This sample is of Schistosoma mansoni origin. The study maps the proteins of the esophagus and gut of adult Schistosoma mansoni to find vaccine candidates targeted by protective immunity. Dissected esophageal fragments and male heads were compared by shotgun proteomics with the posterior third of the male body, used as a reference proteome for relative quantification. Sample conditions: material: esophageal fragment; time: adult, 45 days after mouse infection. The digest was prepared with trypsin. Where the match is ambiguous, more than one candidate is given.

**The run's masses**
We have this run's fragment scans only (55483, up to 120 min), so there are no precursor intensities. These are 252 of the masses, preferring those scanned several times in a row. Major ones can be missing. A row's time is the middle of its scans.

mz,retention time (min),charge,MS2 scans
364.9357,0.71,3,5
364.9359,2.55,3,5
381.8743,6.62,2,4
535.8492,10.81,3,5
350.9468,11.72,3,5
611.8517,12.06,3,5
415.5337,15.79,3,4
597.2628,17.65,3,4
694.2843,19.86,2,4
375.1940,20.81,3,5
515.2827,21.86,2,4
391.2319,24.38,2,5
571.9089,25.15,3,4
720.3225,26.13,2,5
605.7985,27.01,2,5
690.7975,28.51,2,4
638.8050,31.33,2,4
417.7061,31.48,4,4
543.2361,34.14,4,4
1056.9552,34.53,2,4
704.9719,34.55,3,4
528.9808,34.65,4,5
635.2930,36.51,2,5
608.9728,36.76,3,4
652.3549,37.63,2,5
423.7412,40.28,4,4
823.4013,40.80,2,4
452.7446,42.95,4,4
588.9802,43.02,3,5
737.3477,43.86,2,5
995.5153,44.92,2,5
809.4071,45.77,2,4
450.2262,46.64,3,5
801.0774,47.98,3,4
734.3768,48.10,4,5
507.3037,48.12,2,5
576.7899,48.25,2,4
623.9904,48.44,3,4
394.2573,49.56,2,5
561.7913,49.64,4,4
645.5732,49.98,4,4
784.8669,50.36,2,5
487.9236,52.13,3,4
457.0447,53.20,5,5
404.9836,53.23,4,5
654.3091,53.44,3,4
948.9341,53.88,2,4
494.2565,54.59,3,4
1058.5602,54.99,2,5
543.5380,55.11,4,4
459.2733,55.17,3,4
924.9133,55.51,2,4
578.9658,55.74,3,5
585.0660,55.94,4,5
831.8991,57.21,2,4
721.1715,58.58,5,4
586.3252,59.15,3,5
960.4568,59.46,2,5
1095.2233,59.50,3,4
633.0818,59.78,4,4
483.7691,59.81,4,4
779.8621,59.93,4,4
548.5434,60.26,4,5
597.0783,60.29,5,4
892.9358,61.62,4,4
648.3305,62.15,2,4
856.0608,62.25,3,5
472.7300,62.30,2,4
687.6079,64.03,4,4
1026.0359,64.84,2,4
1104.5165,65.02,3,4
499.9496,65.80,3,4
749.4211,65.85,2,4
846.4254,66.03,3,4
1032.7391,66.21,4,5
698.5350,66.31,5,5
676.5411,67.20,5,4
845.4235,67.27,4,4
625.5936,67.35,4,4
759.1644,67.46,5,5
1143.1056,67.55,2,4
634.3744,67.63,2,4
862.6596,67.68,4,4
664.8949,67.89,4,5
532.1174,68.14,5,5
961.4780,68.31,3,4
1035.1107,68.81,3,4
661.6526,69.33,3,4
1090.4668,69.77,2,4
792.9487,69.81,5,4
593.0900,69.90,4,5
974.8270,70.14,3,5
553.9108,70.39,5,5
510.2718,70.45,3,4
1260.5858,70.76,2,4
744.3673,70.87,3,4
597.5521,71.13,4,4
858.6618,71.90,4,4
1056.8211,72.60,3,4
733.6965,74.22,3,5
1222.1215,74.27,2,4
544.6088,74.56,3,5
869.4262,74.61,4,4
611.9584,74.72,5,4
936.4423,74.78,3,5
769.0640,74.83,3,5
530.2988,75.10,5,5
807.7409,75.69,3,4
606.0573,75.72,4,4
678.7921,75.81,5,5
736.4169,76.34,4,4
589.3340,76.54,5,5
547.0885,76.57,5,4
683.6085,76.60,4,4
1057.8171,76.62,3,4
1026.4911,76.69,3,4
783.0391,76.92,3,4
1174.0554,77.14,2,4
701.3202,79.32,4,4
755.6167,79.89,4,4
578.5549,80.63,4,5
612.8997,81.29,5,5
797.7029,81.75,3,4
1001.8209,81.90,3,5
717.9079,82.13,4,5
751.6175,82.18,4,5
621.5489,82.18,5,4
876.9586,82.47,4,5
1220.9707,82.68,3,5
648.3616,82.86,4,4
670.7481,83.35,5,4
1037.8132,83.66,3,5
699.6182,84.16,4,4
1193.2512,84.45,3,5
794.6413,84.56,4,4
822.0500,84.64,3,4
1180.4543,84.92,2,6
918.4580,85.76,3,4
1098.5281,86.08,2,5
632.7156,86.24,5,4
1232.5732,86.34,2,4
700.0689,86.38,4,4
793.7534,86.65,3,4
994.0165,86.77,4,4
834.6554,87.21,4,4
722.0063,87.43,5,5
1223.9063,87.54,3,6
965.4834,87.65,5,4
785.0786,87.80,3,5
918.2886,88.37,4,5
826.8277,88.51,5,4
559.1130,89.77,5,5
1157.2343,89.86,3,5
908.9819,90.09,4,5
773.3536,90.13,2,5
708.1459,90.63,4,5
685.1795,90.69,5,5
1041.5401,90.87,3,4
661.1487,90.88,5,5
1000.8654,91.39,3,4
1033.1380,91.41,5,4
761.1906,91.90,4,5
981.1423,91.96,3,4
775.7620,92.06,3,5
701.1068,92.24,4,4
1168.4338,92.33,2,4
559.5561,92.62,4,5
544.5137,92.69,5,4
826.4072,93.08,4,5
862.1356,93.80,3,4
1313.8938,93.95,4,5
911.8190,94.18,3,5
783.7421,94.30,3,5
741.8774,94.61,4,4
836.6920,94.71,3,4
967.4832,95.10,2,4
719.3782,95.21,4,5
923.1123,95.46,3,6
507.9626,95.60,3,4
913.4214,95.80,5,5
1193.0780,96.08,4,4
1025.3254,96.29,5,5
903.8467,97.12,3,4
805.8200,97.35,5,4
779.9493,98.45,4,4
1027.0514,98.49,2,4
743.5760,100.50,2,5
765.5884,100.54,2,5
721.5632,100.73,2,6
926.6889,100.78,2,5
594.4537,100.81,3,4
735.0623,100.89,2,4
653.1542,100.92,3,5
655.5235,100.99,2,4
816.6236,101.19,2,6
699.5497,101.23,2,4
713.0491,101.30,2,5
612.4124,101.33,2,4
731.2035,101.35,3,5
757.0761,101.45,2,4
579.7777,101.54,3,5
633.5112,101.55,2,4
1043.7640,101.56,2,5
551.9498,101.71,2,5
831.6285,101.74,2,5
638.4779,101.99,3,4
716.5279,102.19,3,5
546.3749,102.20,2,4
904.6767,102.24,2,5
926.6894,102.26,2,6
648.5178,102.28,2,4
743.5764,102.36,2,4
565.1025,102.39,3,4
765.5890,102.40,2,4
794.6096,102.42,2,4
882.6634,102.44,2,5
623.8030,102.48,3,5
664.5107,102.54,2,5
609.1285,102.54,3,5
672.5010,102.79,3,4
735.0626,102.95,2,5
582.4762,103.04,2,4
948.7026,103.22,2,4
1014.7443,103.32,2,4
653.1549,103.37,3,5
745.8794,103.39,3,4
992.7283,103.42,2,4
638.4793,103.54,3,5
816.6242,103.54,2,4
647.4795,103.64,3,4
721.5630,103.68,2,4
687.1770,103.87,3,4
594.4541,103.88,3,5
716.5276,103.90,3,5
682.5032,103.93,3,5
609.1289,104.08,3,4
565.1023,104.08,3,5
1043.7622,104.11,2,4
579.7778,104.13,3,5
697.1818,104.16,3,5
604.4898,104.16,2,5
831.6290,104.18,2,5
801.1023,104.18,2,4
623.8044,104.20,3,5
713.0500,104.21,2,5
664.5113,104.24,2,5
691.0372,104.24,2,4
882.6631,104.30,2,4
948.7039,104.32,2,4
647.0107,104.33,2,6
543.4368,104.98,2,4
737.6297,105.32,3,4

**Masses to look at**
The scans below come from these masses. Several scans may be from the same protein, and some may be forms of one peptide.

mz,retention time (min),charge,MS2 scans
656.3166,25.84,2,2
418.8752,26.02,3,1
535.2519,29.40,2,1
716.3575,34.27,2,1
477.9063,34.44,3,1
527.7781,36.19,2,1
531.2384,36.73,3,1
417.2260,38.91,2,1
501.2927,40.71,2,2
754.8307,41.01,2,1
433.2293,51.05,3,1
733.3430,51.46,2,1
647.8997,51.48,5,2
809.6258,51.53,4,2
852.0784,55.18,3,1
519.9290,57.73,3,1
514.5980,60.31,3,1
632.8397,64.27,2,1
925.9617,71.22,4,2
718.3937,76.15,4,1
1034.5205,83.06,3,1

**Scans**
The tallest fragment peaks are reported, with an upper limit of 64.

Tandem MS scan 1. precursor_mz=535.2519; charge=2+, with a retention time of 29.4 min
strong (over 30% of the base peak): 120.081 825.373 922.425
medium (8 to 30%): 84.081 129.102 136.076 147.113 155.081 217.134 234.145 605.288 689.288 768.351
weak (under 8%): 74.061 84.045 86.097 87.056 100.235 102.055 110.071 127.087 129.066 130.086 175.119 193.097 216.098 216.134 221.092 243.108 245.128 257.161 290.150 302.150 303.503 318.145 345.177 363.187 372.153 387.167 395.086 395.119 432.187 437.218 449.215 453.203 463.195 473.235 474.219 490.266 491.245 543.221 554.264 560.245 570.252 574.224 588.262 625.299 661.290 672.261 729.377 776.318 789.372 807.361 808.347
Fragment matches: 84.045 (imm. E-H2O); 84.081 (imm. K-NH3); 87.056 (imm. N); 102.055 (imm. E); 120.081 (imm. F); 127.087 (int(PG-CO)); 129.102 (y1-H2O); 130.086 (y1-NH3); 136.076 (imm. Y); 147.113 (y1); 155.081 (int(PG)); 193.097 (int(GY-CO)); 216.134 (y2-H2O); 217.134 (a2); 221.092 (int(GY)); 234.145 (y2); 243.108 (int(NQ)); 245.128 (b2); 302.150 (b3); 318.145 (int(PGY)); 345.177 (y3-H2O); 363.187 (y3); 372.153 (int(NQE)); 432.187 (int(PGYN)); 453.203 (y8-NH3 2+); 463.195 (int(GYNQ)); 473.235 (y4-H2O); 474.219 (y4-NH3); 491.245 (y4); 560.245 (int(PGYNQ)); 588.262 (y5-NH3); 605.288 (y5); 689.288 (int(PGYNQE)); 768.351 (y6); 807.361 (y7-H2O); 808.347 (y7-NH3); 825.373 (y7); 922.425 (y8)
Potential peptides:
1. FPGYNQESK [firm]

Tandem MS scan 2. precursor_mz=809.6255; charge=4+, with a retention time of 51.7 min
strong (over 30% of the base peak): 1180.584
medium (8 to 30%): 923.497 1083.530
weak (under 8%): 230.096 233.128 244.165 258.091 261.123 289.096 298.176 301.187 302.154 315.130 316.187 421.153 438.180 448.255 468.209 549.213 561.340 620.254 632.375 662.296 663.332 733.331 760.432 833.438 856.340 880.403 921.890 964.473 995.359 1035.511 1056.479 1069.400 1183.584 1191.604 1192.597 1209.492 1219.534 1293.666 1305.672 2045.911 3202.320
Fragment matches: 230.096 (int(PC(cam)-CO)); 233.128 (int(PY-CO)); 244.165 (y2); 258.091 (int(PC(cam))); 261.123 (int(PY)); 289.096 (int(C(cam)Q)); 298.176 (b3-H2O); 301.187 (y3); 316.187 (b3); 421.153 (int(PYC(cam))); 448.255 (y4); 549.213 (int(PYC(cam)Q)); 561.340 (y5); 620.254 (int(PC(cam)YQA)); 632.375 (y6); 662.296 (int(PYC(cam)QI)); 733.331 (int(PC(cam)YQAL)); 760.432 (y7); 923.497 (y8); 1083.530 (y9); 1180.584 (y10); 1209.492 (b11); 1293.666 (y11)
Potential peptides:
1. TLTAGSHC(cam)EHDGKPYC(cam)QIPC(cam)YQALFGPK [good]
Another precursor seems to contribute: QADIGVAMGIAGSDVSK (2+), giving 315.130 (b3); 663.332 (y7); 833.438 (y9); 964.473 (y10); 1035.511 (y11); 1191.604 (y13)

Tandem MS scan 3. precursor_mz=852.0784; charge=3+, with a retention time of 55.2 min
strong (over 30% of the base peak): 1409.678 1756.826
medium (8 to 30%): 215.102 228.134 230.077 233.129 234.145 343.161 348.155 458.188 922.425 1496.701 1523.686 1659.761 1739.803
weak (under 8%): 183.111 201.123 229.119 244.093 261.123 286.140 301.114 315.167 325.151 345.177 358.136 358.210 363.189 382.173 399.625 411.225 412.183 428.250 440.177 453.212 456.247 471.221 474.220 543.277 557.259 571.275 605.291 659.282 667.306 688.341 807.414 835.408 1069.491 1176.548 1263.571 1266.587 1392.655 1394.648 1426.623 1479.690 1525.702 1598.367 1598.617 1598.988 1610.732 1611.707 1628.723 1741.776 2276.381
Against scan 1, this peptide measures about 1484.72 Da heavier. The peaks in common include scan 1's y2, y3, y5 and y8.
Fragment matches: 201.123 (int(LD-CO)); 215.102 (int(VD)); 228.134 (b3); 229.119 (int(LD)); 230.077 (int(DGG)); 233.129 (int(PY-CO)); 234.145 (y2); 261.123 (int(PY)); 286.140 (int(AVD)); 315.167 (a4); 325.151 (b4-H2O); 343.161 (b4); 345.177 (y3-H2O); 348.155 (int(PYS)); 363.189 (y3); 382.173 (b5-H2O); 474.220 (y4-NH3); 605.291 (y5); 667.306 (b8-H2O); 688.341 (int(PYSPSR)); 922.425 (y8); 1069.491 (y9); 1392.655 (y12-NH3); 1409.678 (y12); 1479.690 (y13-NH3); 1496.701 (y13); 1659.761 (y14); 1739.803 (y15-NH3); 1756.826 (y15)
Potential peptides:
1. GAVDGGLDIPYSPSRFPGYNQESK [good]

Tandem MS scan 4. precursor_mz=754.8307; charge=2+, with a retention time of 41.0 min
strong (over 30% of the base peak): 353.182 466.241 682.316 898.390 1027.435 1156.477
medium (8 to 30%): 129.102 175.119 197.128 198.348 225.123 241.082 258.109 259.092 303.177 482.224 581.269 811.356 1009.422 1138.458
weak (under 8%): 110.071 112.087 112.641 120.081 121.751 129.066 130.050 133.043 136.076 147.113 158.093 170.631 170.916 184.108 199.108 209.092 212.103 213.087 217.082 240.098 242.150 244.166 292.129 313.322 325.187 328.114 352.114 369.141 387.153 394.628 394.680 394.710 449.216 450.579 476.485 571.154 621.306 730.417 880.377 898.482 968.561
Fragment matches: 112.087 (imm. R-NH3); 136.076 (imm. Y); 158.093 (y1-NH3); 175.119 (y1); 197.128 (a2); 217.082 (int(ES)); 225.123 (b2); 240.098 (int(QE-H2O)); 241.082 (int(EE-H2O)); 242.150 (int(LQ)); 258.109 (int(QE)); 259.092 (int(EE)); 292.129 (int(YQ)); 303.177 (y2); 325.187 (a3); 353.182 (b3); 369.141 (int(QEE-H2O)); 387.153 (int(QEE)); 449.216 (y3-NH3); 466.241 (y3); 482.224 (b4); 581.269 (y4); 682.316 (y5); 811.356 (y6); 880.377 (y7-H2O); 898.390 (y7); 1009.422 (y8-H2O); 1027.435 (y8); 1138.458 (y9-H2O); 1156.477 (y9)
Potential peptides:
1. (pyro)-QLQEESETDYQR [firm]

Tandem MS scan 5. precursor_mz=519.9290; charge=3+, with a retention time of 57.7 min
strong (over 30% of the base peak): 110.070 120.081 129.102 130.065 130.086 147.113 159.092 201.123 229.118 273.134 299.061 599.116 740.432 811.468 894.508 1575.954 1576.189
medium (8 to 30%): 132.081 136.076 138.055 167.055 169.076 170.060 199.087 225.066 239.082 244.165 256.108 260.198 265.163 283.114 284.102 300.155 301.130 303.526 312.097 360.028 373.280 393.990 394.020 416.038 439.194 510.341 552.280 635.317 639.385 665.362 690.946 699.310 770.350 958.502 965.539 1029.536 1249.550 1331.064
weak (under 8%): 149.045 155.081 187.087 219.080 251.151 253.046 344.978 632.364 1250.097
Fragment matches: 110.070 (imm. H); 129.102 (y1-H2O); 130.086 (y1-NH3); 147.113 (y1); 159.092 (imm. W); 260.198 (y2); 273.134 (a2); 284.102 (b2-NH3); 300.155 (int(DLA)); 301.130 (b2); 373.280 (y3); 439.194 (int(ATEH)); 510.341 (y4); 639.385 (y5); 740.432 (y6); 811.468 (y7); 894.508 (y8-CH4SO); 958.502 (y8); 965.539 (y9-CH4SO); 1029.536 (y9)
Potential peptides:
1. NWDLAM(ox)ATEHLIK [firm]

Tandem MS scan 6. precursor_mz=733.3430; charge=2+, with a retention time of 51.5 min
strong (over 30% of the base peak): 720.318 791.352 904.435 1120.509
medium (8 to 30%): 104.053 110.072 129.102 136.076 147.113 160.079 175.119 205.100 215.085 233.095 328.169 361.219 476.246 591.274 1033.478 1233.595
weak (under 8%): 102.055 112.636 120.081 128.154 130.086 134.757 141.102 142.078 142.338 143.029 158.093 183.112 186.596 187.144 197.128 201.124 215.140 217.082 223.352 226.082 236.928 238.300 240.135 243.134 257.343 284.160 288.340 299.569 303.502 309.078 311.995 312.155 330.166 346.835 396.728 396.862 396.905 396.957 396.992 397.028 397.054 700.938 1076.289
Fragment matches: 102.055 (imm. E); 104.053 (imm. M); 158.093 (y1-NH3); 175.119 (y1); 183.112 (int(IS-H2O)); 187.144 (int(TI-CO)); 197.128 (int(TI-H2O)); 201.124 (int(IS)); 205.100 (a2); 215.085 (b2-H2O); 215.140 (int(TI)); 217.082 (int(SE)); 233.095 (b2); 243.134 (int(EL)); 312.155 (int(ISE-H2O)); 328.169 (b3-H2O); 330.166 (int(ISE)); 361.219 (y3); 476.246 (y4); 591.274 (y5); 720.318 (y6); 791.352 (y7); 904.435 (y8); 1033.478 (y9); 1120.509 (y10); 1233.595 (y11)
Potential peptides:
1. MTISELAEDDVSR [firm]

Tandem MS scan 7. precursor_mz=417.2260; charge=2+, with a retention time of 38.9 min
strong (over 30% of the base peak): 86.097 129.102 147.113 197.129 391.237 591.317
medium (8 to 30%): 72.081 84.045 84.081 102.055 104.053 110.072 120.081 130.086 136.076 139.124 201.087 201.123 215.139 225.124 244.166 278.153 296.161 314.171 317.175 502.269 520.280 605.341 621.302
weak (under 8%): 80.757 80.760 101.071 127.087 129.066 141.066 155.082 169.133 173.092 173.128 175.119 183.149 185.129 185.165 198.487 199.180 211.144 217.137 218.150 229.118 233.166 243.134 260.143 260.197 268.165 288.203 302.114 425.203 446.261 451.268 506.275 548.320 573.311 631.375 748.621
Fragment matches: 84.045 (imm. E-H2O); 84.081 (imm. K-NH3); 86.097 (imm. L/I); 102.055 (a1); 104.053 (imm. M); 129.102 (y1-H2O); 130.086 (y1-NH3); 147.113 (y1); 173.092 (int(AE-CO)); 185.129 (int(LA)); 201.087 (int(AE)); 215.139 (a2); 225.124 (b2-H2O); 243.134 (b2); 260.143 (y2-H2O); 278.153 (y2); 296.161 (y5 2+); 314.171 (b3); 391.237 (y3); 425.203 (b4-H2O); 502.269 (y4-H2O); 520.280 (y4); 573.311 (y5-H2O); 591.317 (y5)
Potential peptides:
1. ELAELMK [firm]

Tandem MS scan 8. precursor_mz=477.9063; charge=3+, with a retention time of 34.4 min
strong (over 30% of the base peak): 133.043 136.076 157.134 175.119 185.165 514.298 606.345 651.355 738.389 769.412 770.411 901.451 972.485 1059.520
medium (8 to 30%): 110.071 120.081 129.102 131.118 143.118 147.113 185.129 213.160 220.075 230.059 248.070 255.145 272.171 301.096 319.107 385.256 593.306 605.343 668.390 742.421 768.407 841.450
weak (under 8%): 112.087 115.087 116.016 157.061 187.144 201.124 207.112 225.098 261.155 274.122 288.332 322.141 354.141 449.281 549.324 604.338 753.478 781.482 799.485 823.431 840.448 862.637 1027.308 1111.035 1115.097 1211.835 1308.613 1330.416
Fragment matches: 110.071 (imm. H); 112.087 (imm. R-NH3); 133.043 (imm. C(cam)); 136.076 (imm. Y); 175.119 (y1); 185.165 (a2); 213.160 (b2); 220.075 (int(C(cam)S-CO)); 225.098 (int(SH)); 230.059 (int(C(cam)S-H2O)); 248.070 (int(C(cam)S)); 255.145 (y2-NH3); 272.171 (y2); 274.122 (int(LC(cam))); 301.096 (int(C(cam)SA-H2O)); 319.107 (int(C(cam)SA)); 322.141 (int(SAY)); 354.141 (int(SHE)); 385.256 (y3); 514.298 (y4); 651.355 (y5); 738.389 (y6); 901.451 (y7); 972.485 (y8); 1059.520 (y9)
Potential peptides:
1. VLC(cam)SAYSHELPR [firm]

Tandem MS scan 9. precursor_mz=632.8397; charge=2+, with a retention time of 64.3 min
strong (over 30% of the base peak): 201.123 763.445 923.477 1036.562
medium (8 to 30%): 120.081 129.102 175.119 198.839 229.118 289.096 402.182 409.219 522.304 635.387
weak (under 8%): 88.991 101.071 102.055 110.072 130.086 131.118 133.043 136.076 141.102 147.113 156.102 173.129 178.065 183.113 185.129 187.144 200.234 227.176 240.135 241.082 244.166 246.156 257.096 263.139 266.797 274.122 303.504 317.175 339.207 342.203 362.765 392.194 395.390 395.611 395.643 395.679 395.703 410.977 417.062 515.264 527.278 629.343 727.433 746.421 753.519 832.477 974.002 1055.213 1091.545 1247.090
Fragment matches: 101.071 (imm. Q); 133.043 (imm. C(cam)); 136.076 (imm. Y); 175.119 (y1); 201.123 (a2); 227.176 (int(II)); 229.118 (b2); 246.156 (y2); 274.122 (int(IC(cam))); 289.096 (int(C(cam)Q)); 342.203 (b3); 392.194 (y3-NH3); 402.182 (int(IC(cam)Q)); 409.219 (y3); 515.264 (int(IIC(cam)Q)); 522.304 (y4); 635.387 (y5); 746.421 (y6-NH3); 763.445 (y6); 923.477 (y7); 1036.562 (y8)
Potential peptides:
1. DIIC(cam)QIIYAR [firm]

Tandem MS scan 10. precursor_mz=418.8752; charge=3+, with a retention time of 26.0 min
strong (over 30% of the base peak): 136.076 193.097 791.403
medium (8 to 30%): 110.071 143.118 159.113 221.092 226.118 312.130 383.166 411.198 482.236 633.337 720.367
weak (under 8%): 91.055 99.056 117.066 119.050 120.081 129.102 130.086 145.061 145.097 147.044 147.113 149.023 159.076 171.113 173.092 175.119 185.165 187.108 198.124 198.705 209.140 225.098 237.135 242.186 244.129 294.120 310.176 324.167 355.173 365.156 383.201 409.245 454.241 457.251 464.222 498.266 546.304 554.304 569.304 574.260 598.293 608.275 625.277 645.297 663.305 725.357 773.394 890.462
Fragment matches: 110.071 (imm. H); 117.066 (int(GS-CO)); 129.102 (y1-H2O); 130.086 (y1-NH3); 136.076 (imm. Y); 143.118 (int(VA-CO)); 145.061 (int(GS)); 147.113 (y1); 159.076 (int(AS)); 159.113 (int(SV-CO)); 171.113 (int(VA)); 187.108 (int(SV)); 193.097 (a2); 209.140 (int(HV-CO)); 221.092 (b2); 225.098 (int(SH)); 226.118 (int(GSV-H2O)); 237.135 (int(HV)); 244.129 (int(GSV)); 294.120 (int(SSH-H2O)); 310.176 (y2); 312.130 (int(SSH)); 324.167 (int(SHV)); 383.166 (int(ASSH)); 409.245 (y3); 411.198 (int(SSHV)); 546.304 (y4); 633.337 (y5); 720.367 (y6); 773.394 (y7-H2O); 791.403 (y7)
Potential peptides:
1. GYGSVASSHVYK [firm]

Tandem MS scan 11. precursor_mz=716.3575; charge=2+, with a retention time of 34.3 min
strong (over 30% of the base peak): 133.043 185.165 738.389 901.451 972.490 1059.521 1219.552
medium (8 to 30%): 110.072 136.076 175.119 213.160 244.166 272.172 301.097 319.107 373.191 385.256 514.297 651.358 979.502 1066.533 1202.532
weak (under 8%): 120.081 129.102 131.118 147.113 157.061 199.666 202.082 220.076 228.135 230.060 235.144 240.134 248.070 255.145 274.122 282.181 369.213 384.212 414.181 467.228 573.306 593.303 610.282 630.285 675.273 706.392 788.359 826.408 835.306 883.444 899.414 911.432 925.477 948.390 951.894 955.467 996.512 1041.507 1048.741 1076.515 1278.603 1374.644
Same neutral mass as scan 8, in a different charge state and at about the same time. Shared peaks include that scan's y2, y3, y4, y5, y6, y7, y8 and y9.
Fragment matches: 110.072 (imm. H); 133.043 (imm. C(cam)); 136.076 (imm. Y); 175.119 (y1); 185.165 (a2); 213.160 (b2); 220.076 (int(C(cam)S-CO)); 230.060 (int(C(cam)S-H2O)); 248.070 (int(C(cam)S)); 255.145 (y2-NH3); 272.172 (y2); 274.122 (int(LC(cam))); 301.097 (int(C(cam)SA-H2O)); 319.107 (int(C(cam)SA)); 373.191 (b3); 385.256 (y3); 467.228 (int(SHEL)); 514.297 (y4); 610.282 (y10 2+); 651.358 (y5); 738.389 (y6); 883.444 (y7-H2O); 901.451 (y7); 955.467 (y8-NH3); 972.490 (y8); 1041.507 (y9-H2O); 1059.521 (y9); 1202.532 (y10-NH3); 1219.552 (y10)
Potential peptides:
1. VLC(cam)SAYSHELPR [firm]

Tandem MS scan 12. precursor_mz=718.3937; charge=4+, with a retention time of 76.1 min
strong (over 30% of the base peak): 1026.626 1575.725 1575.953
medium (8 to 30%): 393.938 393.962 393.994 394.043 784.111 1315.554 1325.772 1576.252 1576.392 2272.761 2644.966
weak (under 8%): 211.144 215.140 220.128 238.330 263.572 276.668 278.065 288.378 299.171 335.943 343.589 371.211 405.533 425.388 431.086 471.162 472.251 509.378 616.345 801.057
Fragment matches: 299.171 (b3); 1026.626 (y9); 1325.772 (y12)
Potential peptides:
1. AVQAVSAAFEGATGTALGEIPLIEASIRK [tentative]

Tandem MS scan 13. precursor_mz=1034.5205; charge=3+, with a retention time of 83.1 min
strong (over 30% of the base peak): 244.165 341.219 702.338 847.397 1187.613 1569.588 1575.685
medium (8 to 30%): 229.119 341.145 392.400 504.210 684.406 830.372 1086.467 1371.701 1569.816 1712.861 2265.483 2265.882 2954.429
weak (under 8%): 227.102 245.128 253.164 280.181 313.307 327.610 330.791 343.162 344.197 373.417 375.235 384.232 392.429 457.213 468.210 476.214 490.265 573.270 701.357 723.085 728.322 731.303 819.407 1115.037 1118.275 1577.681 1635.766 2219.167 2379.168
Fragment matches: 227.102 (int(PE)); 229.119 (int(LD)); 244.165 (y2); 245.128 (int(PF)); 341.145 (int(PEN)); 341.219 (y3); 343.162 (int(NLD)); 344.197 (int(PFV)); 468.210 (b5); 504.210 (int(PENY)); 684.406 (y6); 728.322 (b7); 1086.467 (b11); 1187.613 (y10); 1575.685 (b15)
Potential peptides:
1. GPPDTPYTGAEFNLDIIIPENYPFVPPK [good]

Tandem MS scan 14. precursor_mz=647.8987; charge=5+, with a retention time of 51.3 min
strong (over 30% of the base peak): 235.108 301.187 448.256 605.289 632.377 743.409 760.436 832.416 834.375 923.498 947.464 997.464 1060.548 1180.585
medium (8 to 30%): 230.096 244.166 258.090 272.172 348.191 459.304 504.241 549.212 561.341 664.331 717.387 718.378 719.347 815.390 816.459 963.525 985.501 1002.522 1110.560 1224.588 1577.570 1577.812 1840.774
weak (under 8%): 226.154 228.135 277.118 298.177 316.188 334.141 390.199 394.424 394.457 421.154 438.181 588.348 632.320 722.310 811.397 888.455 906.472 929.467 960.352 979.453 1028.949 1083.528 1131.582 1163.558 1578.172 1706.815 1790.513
Same neutral mass as scan 2, at another charge and at about the same time. Shared peaks include scan 2's y3, y4, y5, y6, y7, y8, y9 and y10.
Fragment matches: 226.154 (y2-H2O); 244.166 (y2); 298.177 (b3-H2O); 301.187 (y3); 316.188 (b3); 421.154 (int(PYC(cam))); 448.256 (y4); 549.212 (int(PYC(cam)Q)); 561.341 (y5); 632.377 (y6); 743.409 (y7-NH3); 760.436 (y7); 906.472 (y8-NH3); 923.498 (y8); 1083.528 (y9); 1163.558 (y10-NH3); 1180.585 (y10)
Potential peptides:
1. TLTAGSHC(cam)EHDGKPYC(cam)QIPC(cam)YQALFGPK [good]
Another precursor seems to contribute: GKYSEVFEGLNITNNEK (3+), giving 390.199 (y3); 504.241 (y4); 605.289 (y5); 664.331 (b6); 718.378 (y6); 811.397 (b7); 832.416 (y7); 997.464 (b9); 1002.522 (y9); 1224.588 (b11)

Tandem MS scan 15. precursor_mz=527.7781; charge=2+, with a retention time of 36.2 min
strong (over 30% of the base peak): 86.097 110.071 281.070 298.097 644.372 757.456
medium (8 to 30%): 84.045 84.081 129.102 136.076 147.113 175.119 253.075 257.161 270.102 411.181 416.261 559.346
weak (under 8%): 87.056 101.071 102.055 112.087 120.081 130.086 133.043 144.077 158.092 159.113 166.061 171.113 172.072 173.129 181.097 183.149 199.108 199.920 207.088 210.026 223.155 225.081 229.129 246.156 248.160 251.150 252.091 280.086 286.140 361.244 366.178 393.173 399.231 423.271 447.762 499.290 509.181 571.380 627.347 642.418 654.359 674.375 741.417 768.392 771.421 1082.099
Fragment matches: 86.097 (imm. L/I); 110.071 (imm. H); 112.087 (imm. R-NH3); 133.043 (a1); 158.092 (y1-NH3); 171.113 (int(IG)); 175.119 (y1); 223.155 (int(HL-CO)); 229.129 (y2-NH3); 246.156 (y2); 251.150 (int(HL)); 270.102 (a2); 280.086 (b2-H2O); 286.140 (int(DIG)); 298.097 (b2); 366.178 (int(HLD)); 393.173 (b3-H2O); 399.231 (y4-NH3); 411.181 (b3); 416.261 (y4); 447.762 (y8 2+); 627.347 (y6-NH3); 644.372 (y6); 757.456 (y7)
Potential peptides:
1. C(cam)HLDIGLAR [firm]

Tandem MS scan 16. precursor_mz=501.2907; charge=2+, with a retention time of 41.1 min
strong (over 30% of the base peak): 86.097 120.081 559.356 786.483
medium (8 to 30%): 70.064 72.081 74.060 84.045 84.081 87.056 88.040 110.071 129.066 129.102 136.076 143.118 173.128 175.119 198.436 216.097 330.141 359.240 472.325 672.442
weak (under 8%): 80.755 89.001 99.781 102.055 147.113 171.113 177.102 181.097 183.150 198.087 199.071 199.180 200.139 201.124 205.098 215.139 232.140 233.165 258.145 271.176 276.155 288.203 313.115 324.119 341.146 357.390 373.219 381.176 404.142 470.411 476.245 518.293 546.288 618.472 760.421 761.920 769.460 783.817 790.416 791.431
Fragment matches: 74.060 (a1); 86.097 (imm. L/I); 87.056 (imm. N); 173.128 (int(LS-CO)); 175.119 (y1); 198.087 (b2-H2O); 199.071 (b2-NH3); 201.124 (int(LS)); 216.097 (b2); 271.176 (y2-NH3); 288.203 (y2); 313.115 (b3-NH3); 330.141 (b3); 359.240 (y3); 472.325 (y4); 559.356 (y5); 672.442 (y6); 769.460 (y7-NH3); 786.483 (y7)
Potential peptides:
1. TNNLSLALR [firm]

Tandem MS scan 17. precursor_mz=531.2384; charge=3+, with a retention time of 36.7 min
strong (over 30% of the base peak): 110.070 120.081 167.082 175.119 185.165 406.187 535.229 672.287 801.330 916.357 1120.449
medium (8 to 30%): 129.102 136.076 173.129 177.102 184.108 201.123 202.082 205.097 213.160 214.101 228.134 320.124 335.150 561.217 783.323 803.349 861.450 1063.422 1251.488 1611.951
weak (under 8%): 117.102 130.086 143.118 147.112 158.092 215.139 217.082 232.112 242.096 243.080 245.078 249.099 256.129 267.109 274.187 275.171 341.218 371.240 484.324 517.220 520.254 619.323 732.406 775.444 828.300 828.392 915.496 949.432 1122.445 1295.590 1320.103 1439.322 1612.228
Fragment matches: 110.070 (imm. H); 120.081 (imm. F); 158.092 (y1-NH3); 175.119 (y1); 177.102 (int(GF-CO)); 185.165 (a2); 205.097 (int(GF)); 213.160 (b2); 217.082 (int(DE-CO)); 228.134 (int(VQ)); 245.078 (int(DE)); 249.099 (int(EH-H2O)); 267.109 (int(EH)); 320.124 (int(GFD)); 335.150 (y2); 341.218 (b3); 406.187 (y3); 517.220 (y4-H2O); 535.229 (y4); 672.287 (y5); 783.323 (y6-H2O); 801.330 (y6); 916.357 (y7); 1063.422 (y8); 1120.449 (y9); 1251.488 (y10)
Potential peptides:
1. LVQMGFDEHEAC(cam)R [firm]

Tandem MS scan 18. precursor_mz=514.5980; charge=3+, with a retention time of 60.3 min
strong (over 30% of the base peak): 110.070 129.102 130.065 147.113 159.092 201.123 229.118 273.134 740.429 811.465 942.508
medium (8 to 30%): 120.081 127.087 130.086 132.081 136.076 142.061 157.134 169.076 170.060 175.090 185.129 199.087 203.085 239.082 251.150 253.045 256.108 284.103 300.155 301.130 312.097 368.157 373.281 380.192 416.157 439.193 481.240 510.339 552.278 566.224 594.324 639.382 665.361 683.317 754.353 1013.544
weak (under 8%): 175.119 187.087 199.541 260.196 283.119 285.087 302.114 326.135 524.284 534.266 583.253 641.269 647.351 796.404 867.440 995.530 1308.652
Compared with scan 5, the neutral mass is about 15.99 Da lighter. The peaks in common include scan 5's b2, y1, y2, y3, y4, y5, y6 and y7. Shifted by that mass: that scan's y8 to 942.508, y9 to 1013.544.
Fragment matches: 110.070 (imm. H); 129.102 (y1-H2O); 130.086 (y1-NH3); 147.113 (y1); 157.134 (int(LA-CO)); 159.092 (imm. W); 175.090 (int(AM-CO)); 185.129 (int(LA)); 201.123 (int(DL-CO)); 203.085 (int(AM)); 229.118 (int(DL)); 251.150 (int(HL)); 260.196 (y2); 273.134 (a2); 283.119 (b2-H2O); 284.103 (b2-NH3); 300.155 (int(DLA)); 301.130 (b2); 302.114 (int(WD)); 368.157 (int(TEH)); 373.281 (y3); 380.192 (int(EHL)); 416.157 (b3); 439.193 (int(ATEH)); 481.240 (int(TEHL)); 510.339 (y4); 583.253 (b5-NH3); 639.382 (y5); 740.429 (y6); 811.465 (y7); 942.508 (y8); 995.530 (y9-H2O); 1013.544 (y9)
Potential peptides:
1. NWDLAMATEHLIK [firm]

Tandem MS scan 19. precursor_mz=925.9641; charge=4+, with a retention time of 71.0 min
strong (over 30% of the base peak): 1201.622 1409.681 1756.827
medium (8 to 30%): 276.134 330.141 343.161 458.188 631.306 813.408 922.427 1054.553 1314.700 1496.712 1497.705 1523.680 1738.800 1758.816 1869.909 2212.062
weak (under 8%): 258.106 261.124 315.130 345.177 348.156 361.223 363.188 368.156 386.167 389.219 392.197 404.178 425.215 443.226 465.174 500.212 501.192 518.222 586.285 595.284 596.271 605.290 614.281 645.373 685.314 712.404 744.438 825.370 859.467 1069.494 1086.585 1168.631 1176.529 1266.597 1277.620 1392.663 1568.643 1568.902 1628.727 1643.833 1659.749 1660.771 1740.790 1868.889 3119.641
Against scan 3, this peptide measures about 1146.61 Da heavier. The peaks in common include scan 3's y3, y5, y8, y9, y12, y13 and y15.
Fragment matches: 258.106 (b3-H2O); 261.124 (int(PY)); 276.134 (int(FGA)); 315.130 (b4-H2O); 330.141 (int(SGAN)); 343.161 (int(GAVD)); 345.177 (y3-H2O); 348.156 (int(PYS)); 363.188 (y3); 386.167 (b5-H2O); 389.219 (int(IFGA)); 404.178 (b5); 500.212 (b6-H2O); 501.192 (b6-NH3); 518.222 (b6); 586.285 (y15 3+); 605.290 (y5); 614.281 (b7-NH3); 631.306 (b7); 825.370 (y7); 922.427 (y8); 1069.494 (y9); 1277.620 (y24 2+); 1392.663 (y12-NH3); 1409.681 (y12); 1496.712 (y13); 1497.705 (y13 isotope); 1756.827 (y15); 1869.909 (y16); 2212.062 (y20)
Potential peptides:
1. TSSGANIFGALKGAVDGGLDIPYSPSRFPGYNQESK [good]

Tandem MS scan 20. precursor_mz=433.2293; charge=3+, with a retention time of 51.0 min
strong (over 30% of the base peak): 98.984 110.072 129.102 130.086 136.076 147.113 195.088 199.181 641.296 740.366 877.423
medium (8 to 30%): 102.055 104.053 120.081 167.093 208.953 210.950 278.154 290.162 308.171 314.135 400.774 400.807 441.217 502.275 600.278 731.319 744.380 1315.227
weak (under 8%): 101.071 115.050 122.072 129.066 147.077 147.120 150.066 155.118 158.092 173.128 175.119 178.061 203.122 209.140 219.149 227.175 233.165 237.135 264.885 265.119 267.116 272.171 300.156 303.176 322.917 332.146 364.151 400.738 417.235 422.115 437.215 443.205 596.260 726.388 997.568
Fragment matches: 102.055 (imm. E); 104.053 (imm. M); 110.072 (imm. H); 129.102 (y1-H2O); 130.086 (y1-NH3); 136.076 (imm. Y); 147.113 (y1); 167.093 (int(GH-CO)); 195.088 (int(GH)); 199.181 (a2); 209.140 (int(HV-CO)); 227.175 (b2); 237.135 (int(HV)); 278.154 (y2); 300.156 (int(VAE)); 308.171 (int(LGH)); 332.146 (int(GHH)); 364.151 (int(AEY)); 437.215 (int(HVAE)); 441.217 (y3); 641.296 (y5); 740.366 (y6); 877.423 (y7)
Potential peptides:
1. ILGHHVAEYMK [firm]

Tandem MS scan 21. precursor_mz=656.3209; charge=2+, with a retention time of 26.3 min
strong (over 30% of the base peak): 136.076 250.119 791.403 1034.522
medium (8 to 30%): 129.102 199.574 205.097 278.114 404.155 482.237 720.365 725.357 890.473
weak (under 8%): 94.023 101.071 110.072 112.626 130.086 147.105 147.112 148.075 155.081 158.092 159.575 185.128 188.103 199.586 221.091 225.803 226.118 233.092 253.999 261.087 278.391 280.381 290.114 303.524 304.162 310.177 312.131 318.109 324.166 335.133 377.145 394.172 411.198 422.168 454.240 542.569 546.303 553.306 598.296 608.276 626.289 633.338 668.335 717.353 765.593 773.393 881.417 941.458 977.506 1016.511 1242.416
Fragment matches: 110.072 (imm. H); 129.102 (y1-H2O); 130.086 (y1-NH3); 136.076 (imm. Y); 147.112 (y1); 221.091 (int(YG)); 250.119 (a2); 278.114 (b2); 310.177 (y2); 312.131 (int(SSH)); 324.166 (int(SHV)); 335.133 (b3); 394.172 (a4); 404.155 (b4-H2O); 411.198 (int(SSHV)); 422.168 (b4); 546.303 (y4); 633.338 (y5); 720.365 (y6); 773.393 (y7-H2O); 791.403 (y7); 890.473 (y8); 977.506 (y9); 1016.511 (y10-H2O); 1034.522 (y10)
Potential peptides:
1. (cam)-GYGSVASSHVYK [tentative]

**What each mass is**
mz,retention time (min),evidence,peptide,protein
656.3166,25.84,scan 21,(cam)-GYGSVASSHVYK (only a guess),"LIM zinc-binding domain-containing protein (A0A146MHL9), if the peptide is right"
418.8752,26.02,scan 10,GYGSVASSHVYK,LIM zinc-binding domain-containing protein (A0A146MHL9)
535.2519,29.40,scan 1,FPGYNQESK,Large ribosomal subunit protein uL18 (A0A5K4FC15)
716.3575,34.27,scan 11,VLC(cam)SAYSHELPR,Large ribosomal subunit protein uL18 (A0A5K4FC15)
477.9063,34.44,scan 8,VLC(cam)SAYSHELPR,Large ribosomal subunit protein uL18 (A0A5K4FC15)
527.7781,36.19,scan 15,C(cam)HLDIGLAR,Large ribosomal subunit protein uL18 (A0A5K4FC15)
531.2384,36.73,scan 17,LVQMGFDEHEAC(cam)R,E2 ubiquitin-conjugating enzyme (A0A3Q0KIF4)
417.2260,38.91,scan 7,ELAELMK,E2 ubiquitin-conjugating enzyme (A0A3Q0KIF4)
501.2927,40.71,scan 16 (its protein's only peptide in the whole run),TNNLSLALR,Protein-lysine N-methyltransferase SMYD4 (A0A3Q0KBD6) (rests on one peptide)
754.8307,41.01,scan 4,(pyro)-QLQEESETDYQR,Large ribosomal subunit protein uL18 (A0A5K4FC15)
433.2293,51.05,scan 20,ILGHHVAEYMK,Large ribosomal subunit protein uL18 (A0A5K4FC15)
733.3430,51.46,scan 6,MTISELAEDDVSR,Smp_010250 (G4LUH0)
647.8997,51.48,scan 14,TLTAGSHC(cam)EHDGKPYC(cam)QIPC(cam)YQALFGPK,LIM zinc-binding domain-containing protein (A0A146MHL9)
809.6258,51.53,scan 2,TLTAGSHC(cam)EHDGKPYC(cam)QIPC(cam)YQALFGPK,LIM zinc-binding domain-containing protein (A0A146MHL9)
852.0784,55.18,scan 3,GAVDGGLDIPYSPSRFPGYNQESK,Large ribosomal subunit protein uL18 (A0A5K4FC15)
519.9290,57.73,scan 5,NWDLAM(ox)ATEHLIK,E2 ubiquitin-conjugating enzyme (A0A3Q0KIF4)
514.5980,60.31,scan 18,NWDLAMATEHLIK,E2 ubiquitin-conjugating enzyme (A0A3Q0KIF4)
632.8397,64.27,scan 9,DIIC(cam)QIIYAR,Large ribosomal subunit protein uL18 (A0A5K4FC15)
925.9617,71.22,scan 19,TSSGANIFGALKGAVDGGLDIPYSPSRFPGYNQESK,Large ribosomal subunit protein uL18 (A0A5K4FC15)
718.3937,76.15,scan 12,AVQAVSAAFEGATGTALGEIPLIEASIRK (uncertain),"SAP domain-containing protein (G4VME0), if the peptide is right"
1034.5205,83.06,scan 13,GPPDTPYTGAEFNLDIIIPENYPFVPPK,E2 ubiquitin-conjugating enzyme (A0A3Q0KIF4)

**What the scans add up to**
- Scans 1, 3, 4, 8, 9, 11, 15, 19 and 20: 8 peptides of Large ribosomal subunit protein uL18 (A0A5K4FC15). These scans cover residues 59-68, 74-85, 144-188 and 199-221 of its 299 residues.
- Scans 2, 10 and 14: 2 peptides of LIM zinc-binding domain-containing protein (c7454_g2_i1, A0A146MHL9). These scans cover residues 36-75 of its 75 residues. Scan 21 may belong here too.
- Scans 5, 7, 13, 17 and 18: 4 peptides of E2 ubiquitin-conjugating enzyme (A0A3Q0KIF4). These scans cover residues 44-50, 77-104, 201-213 and 219-231 of its 231 residues.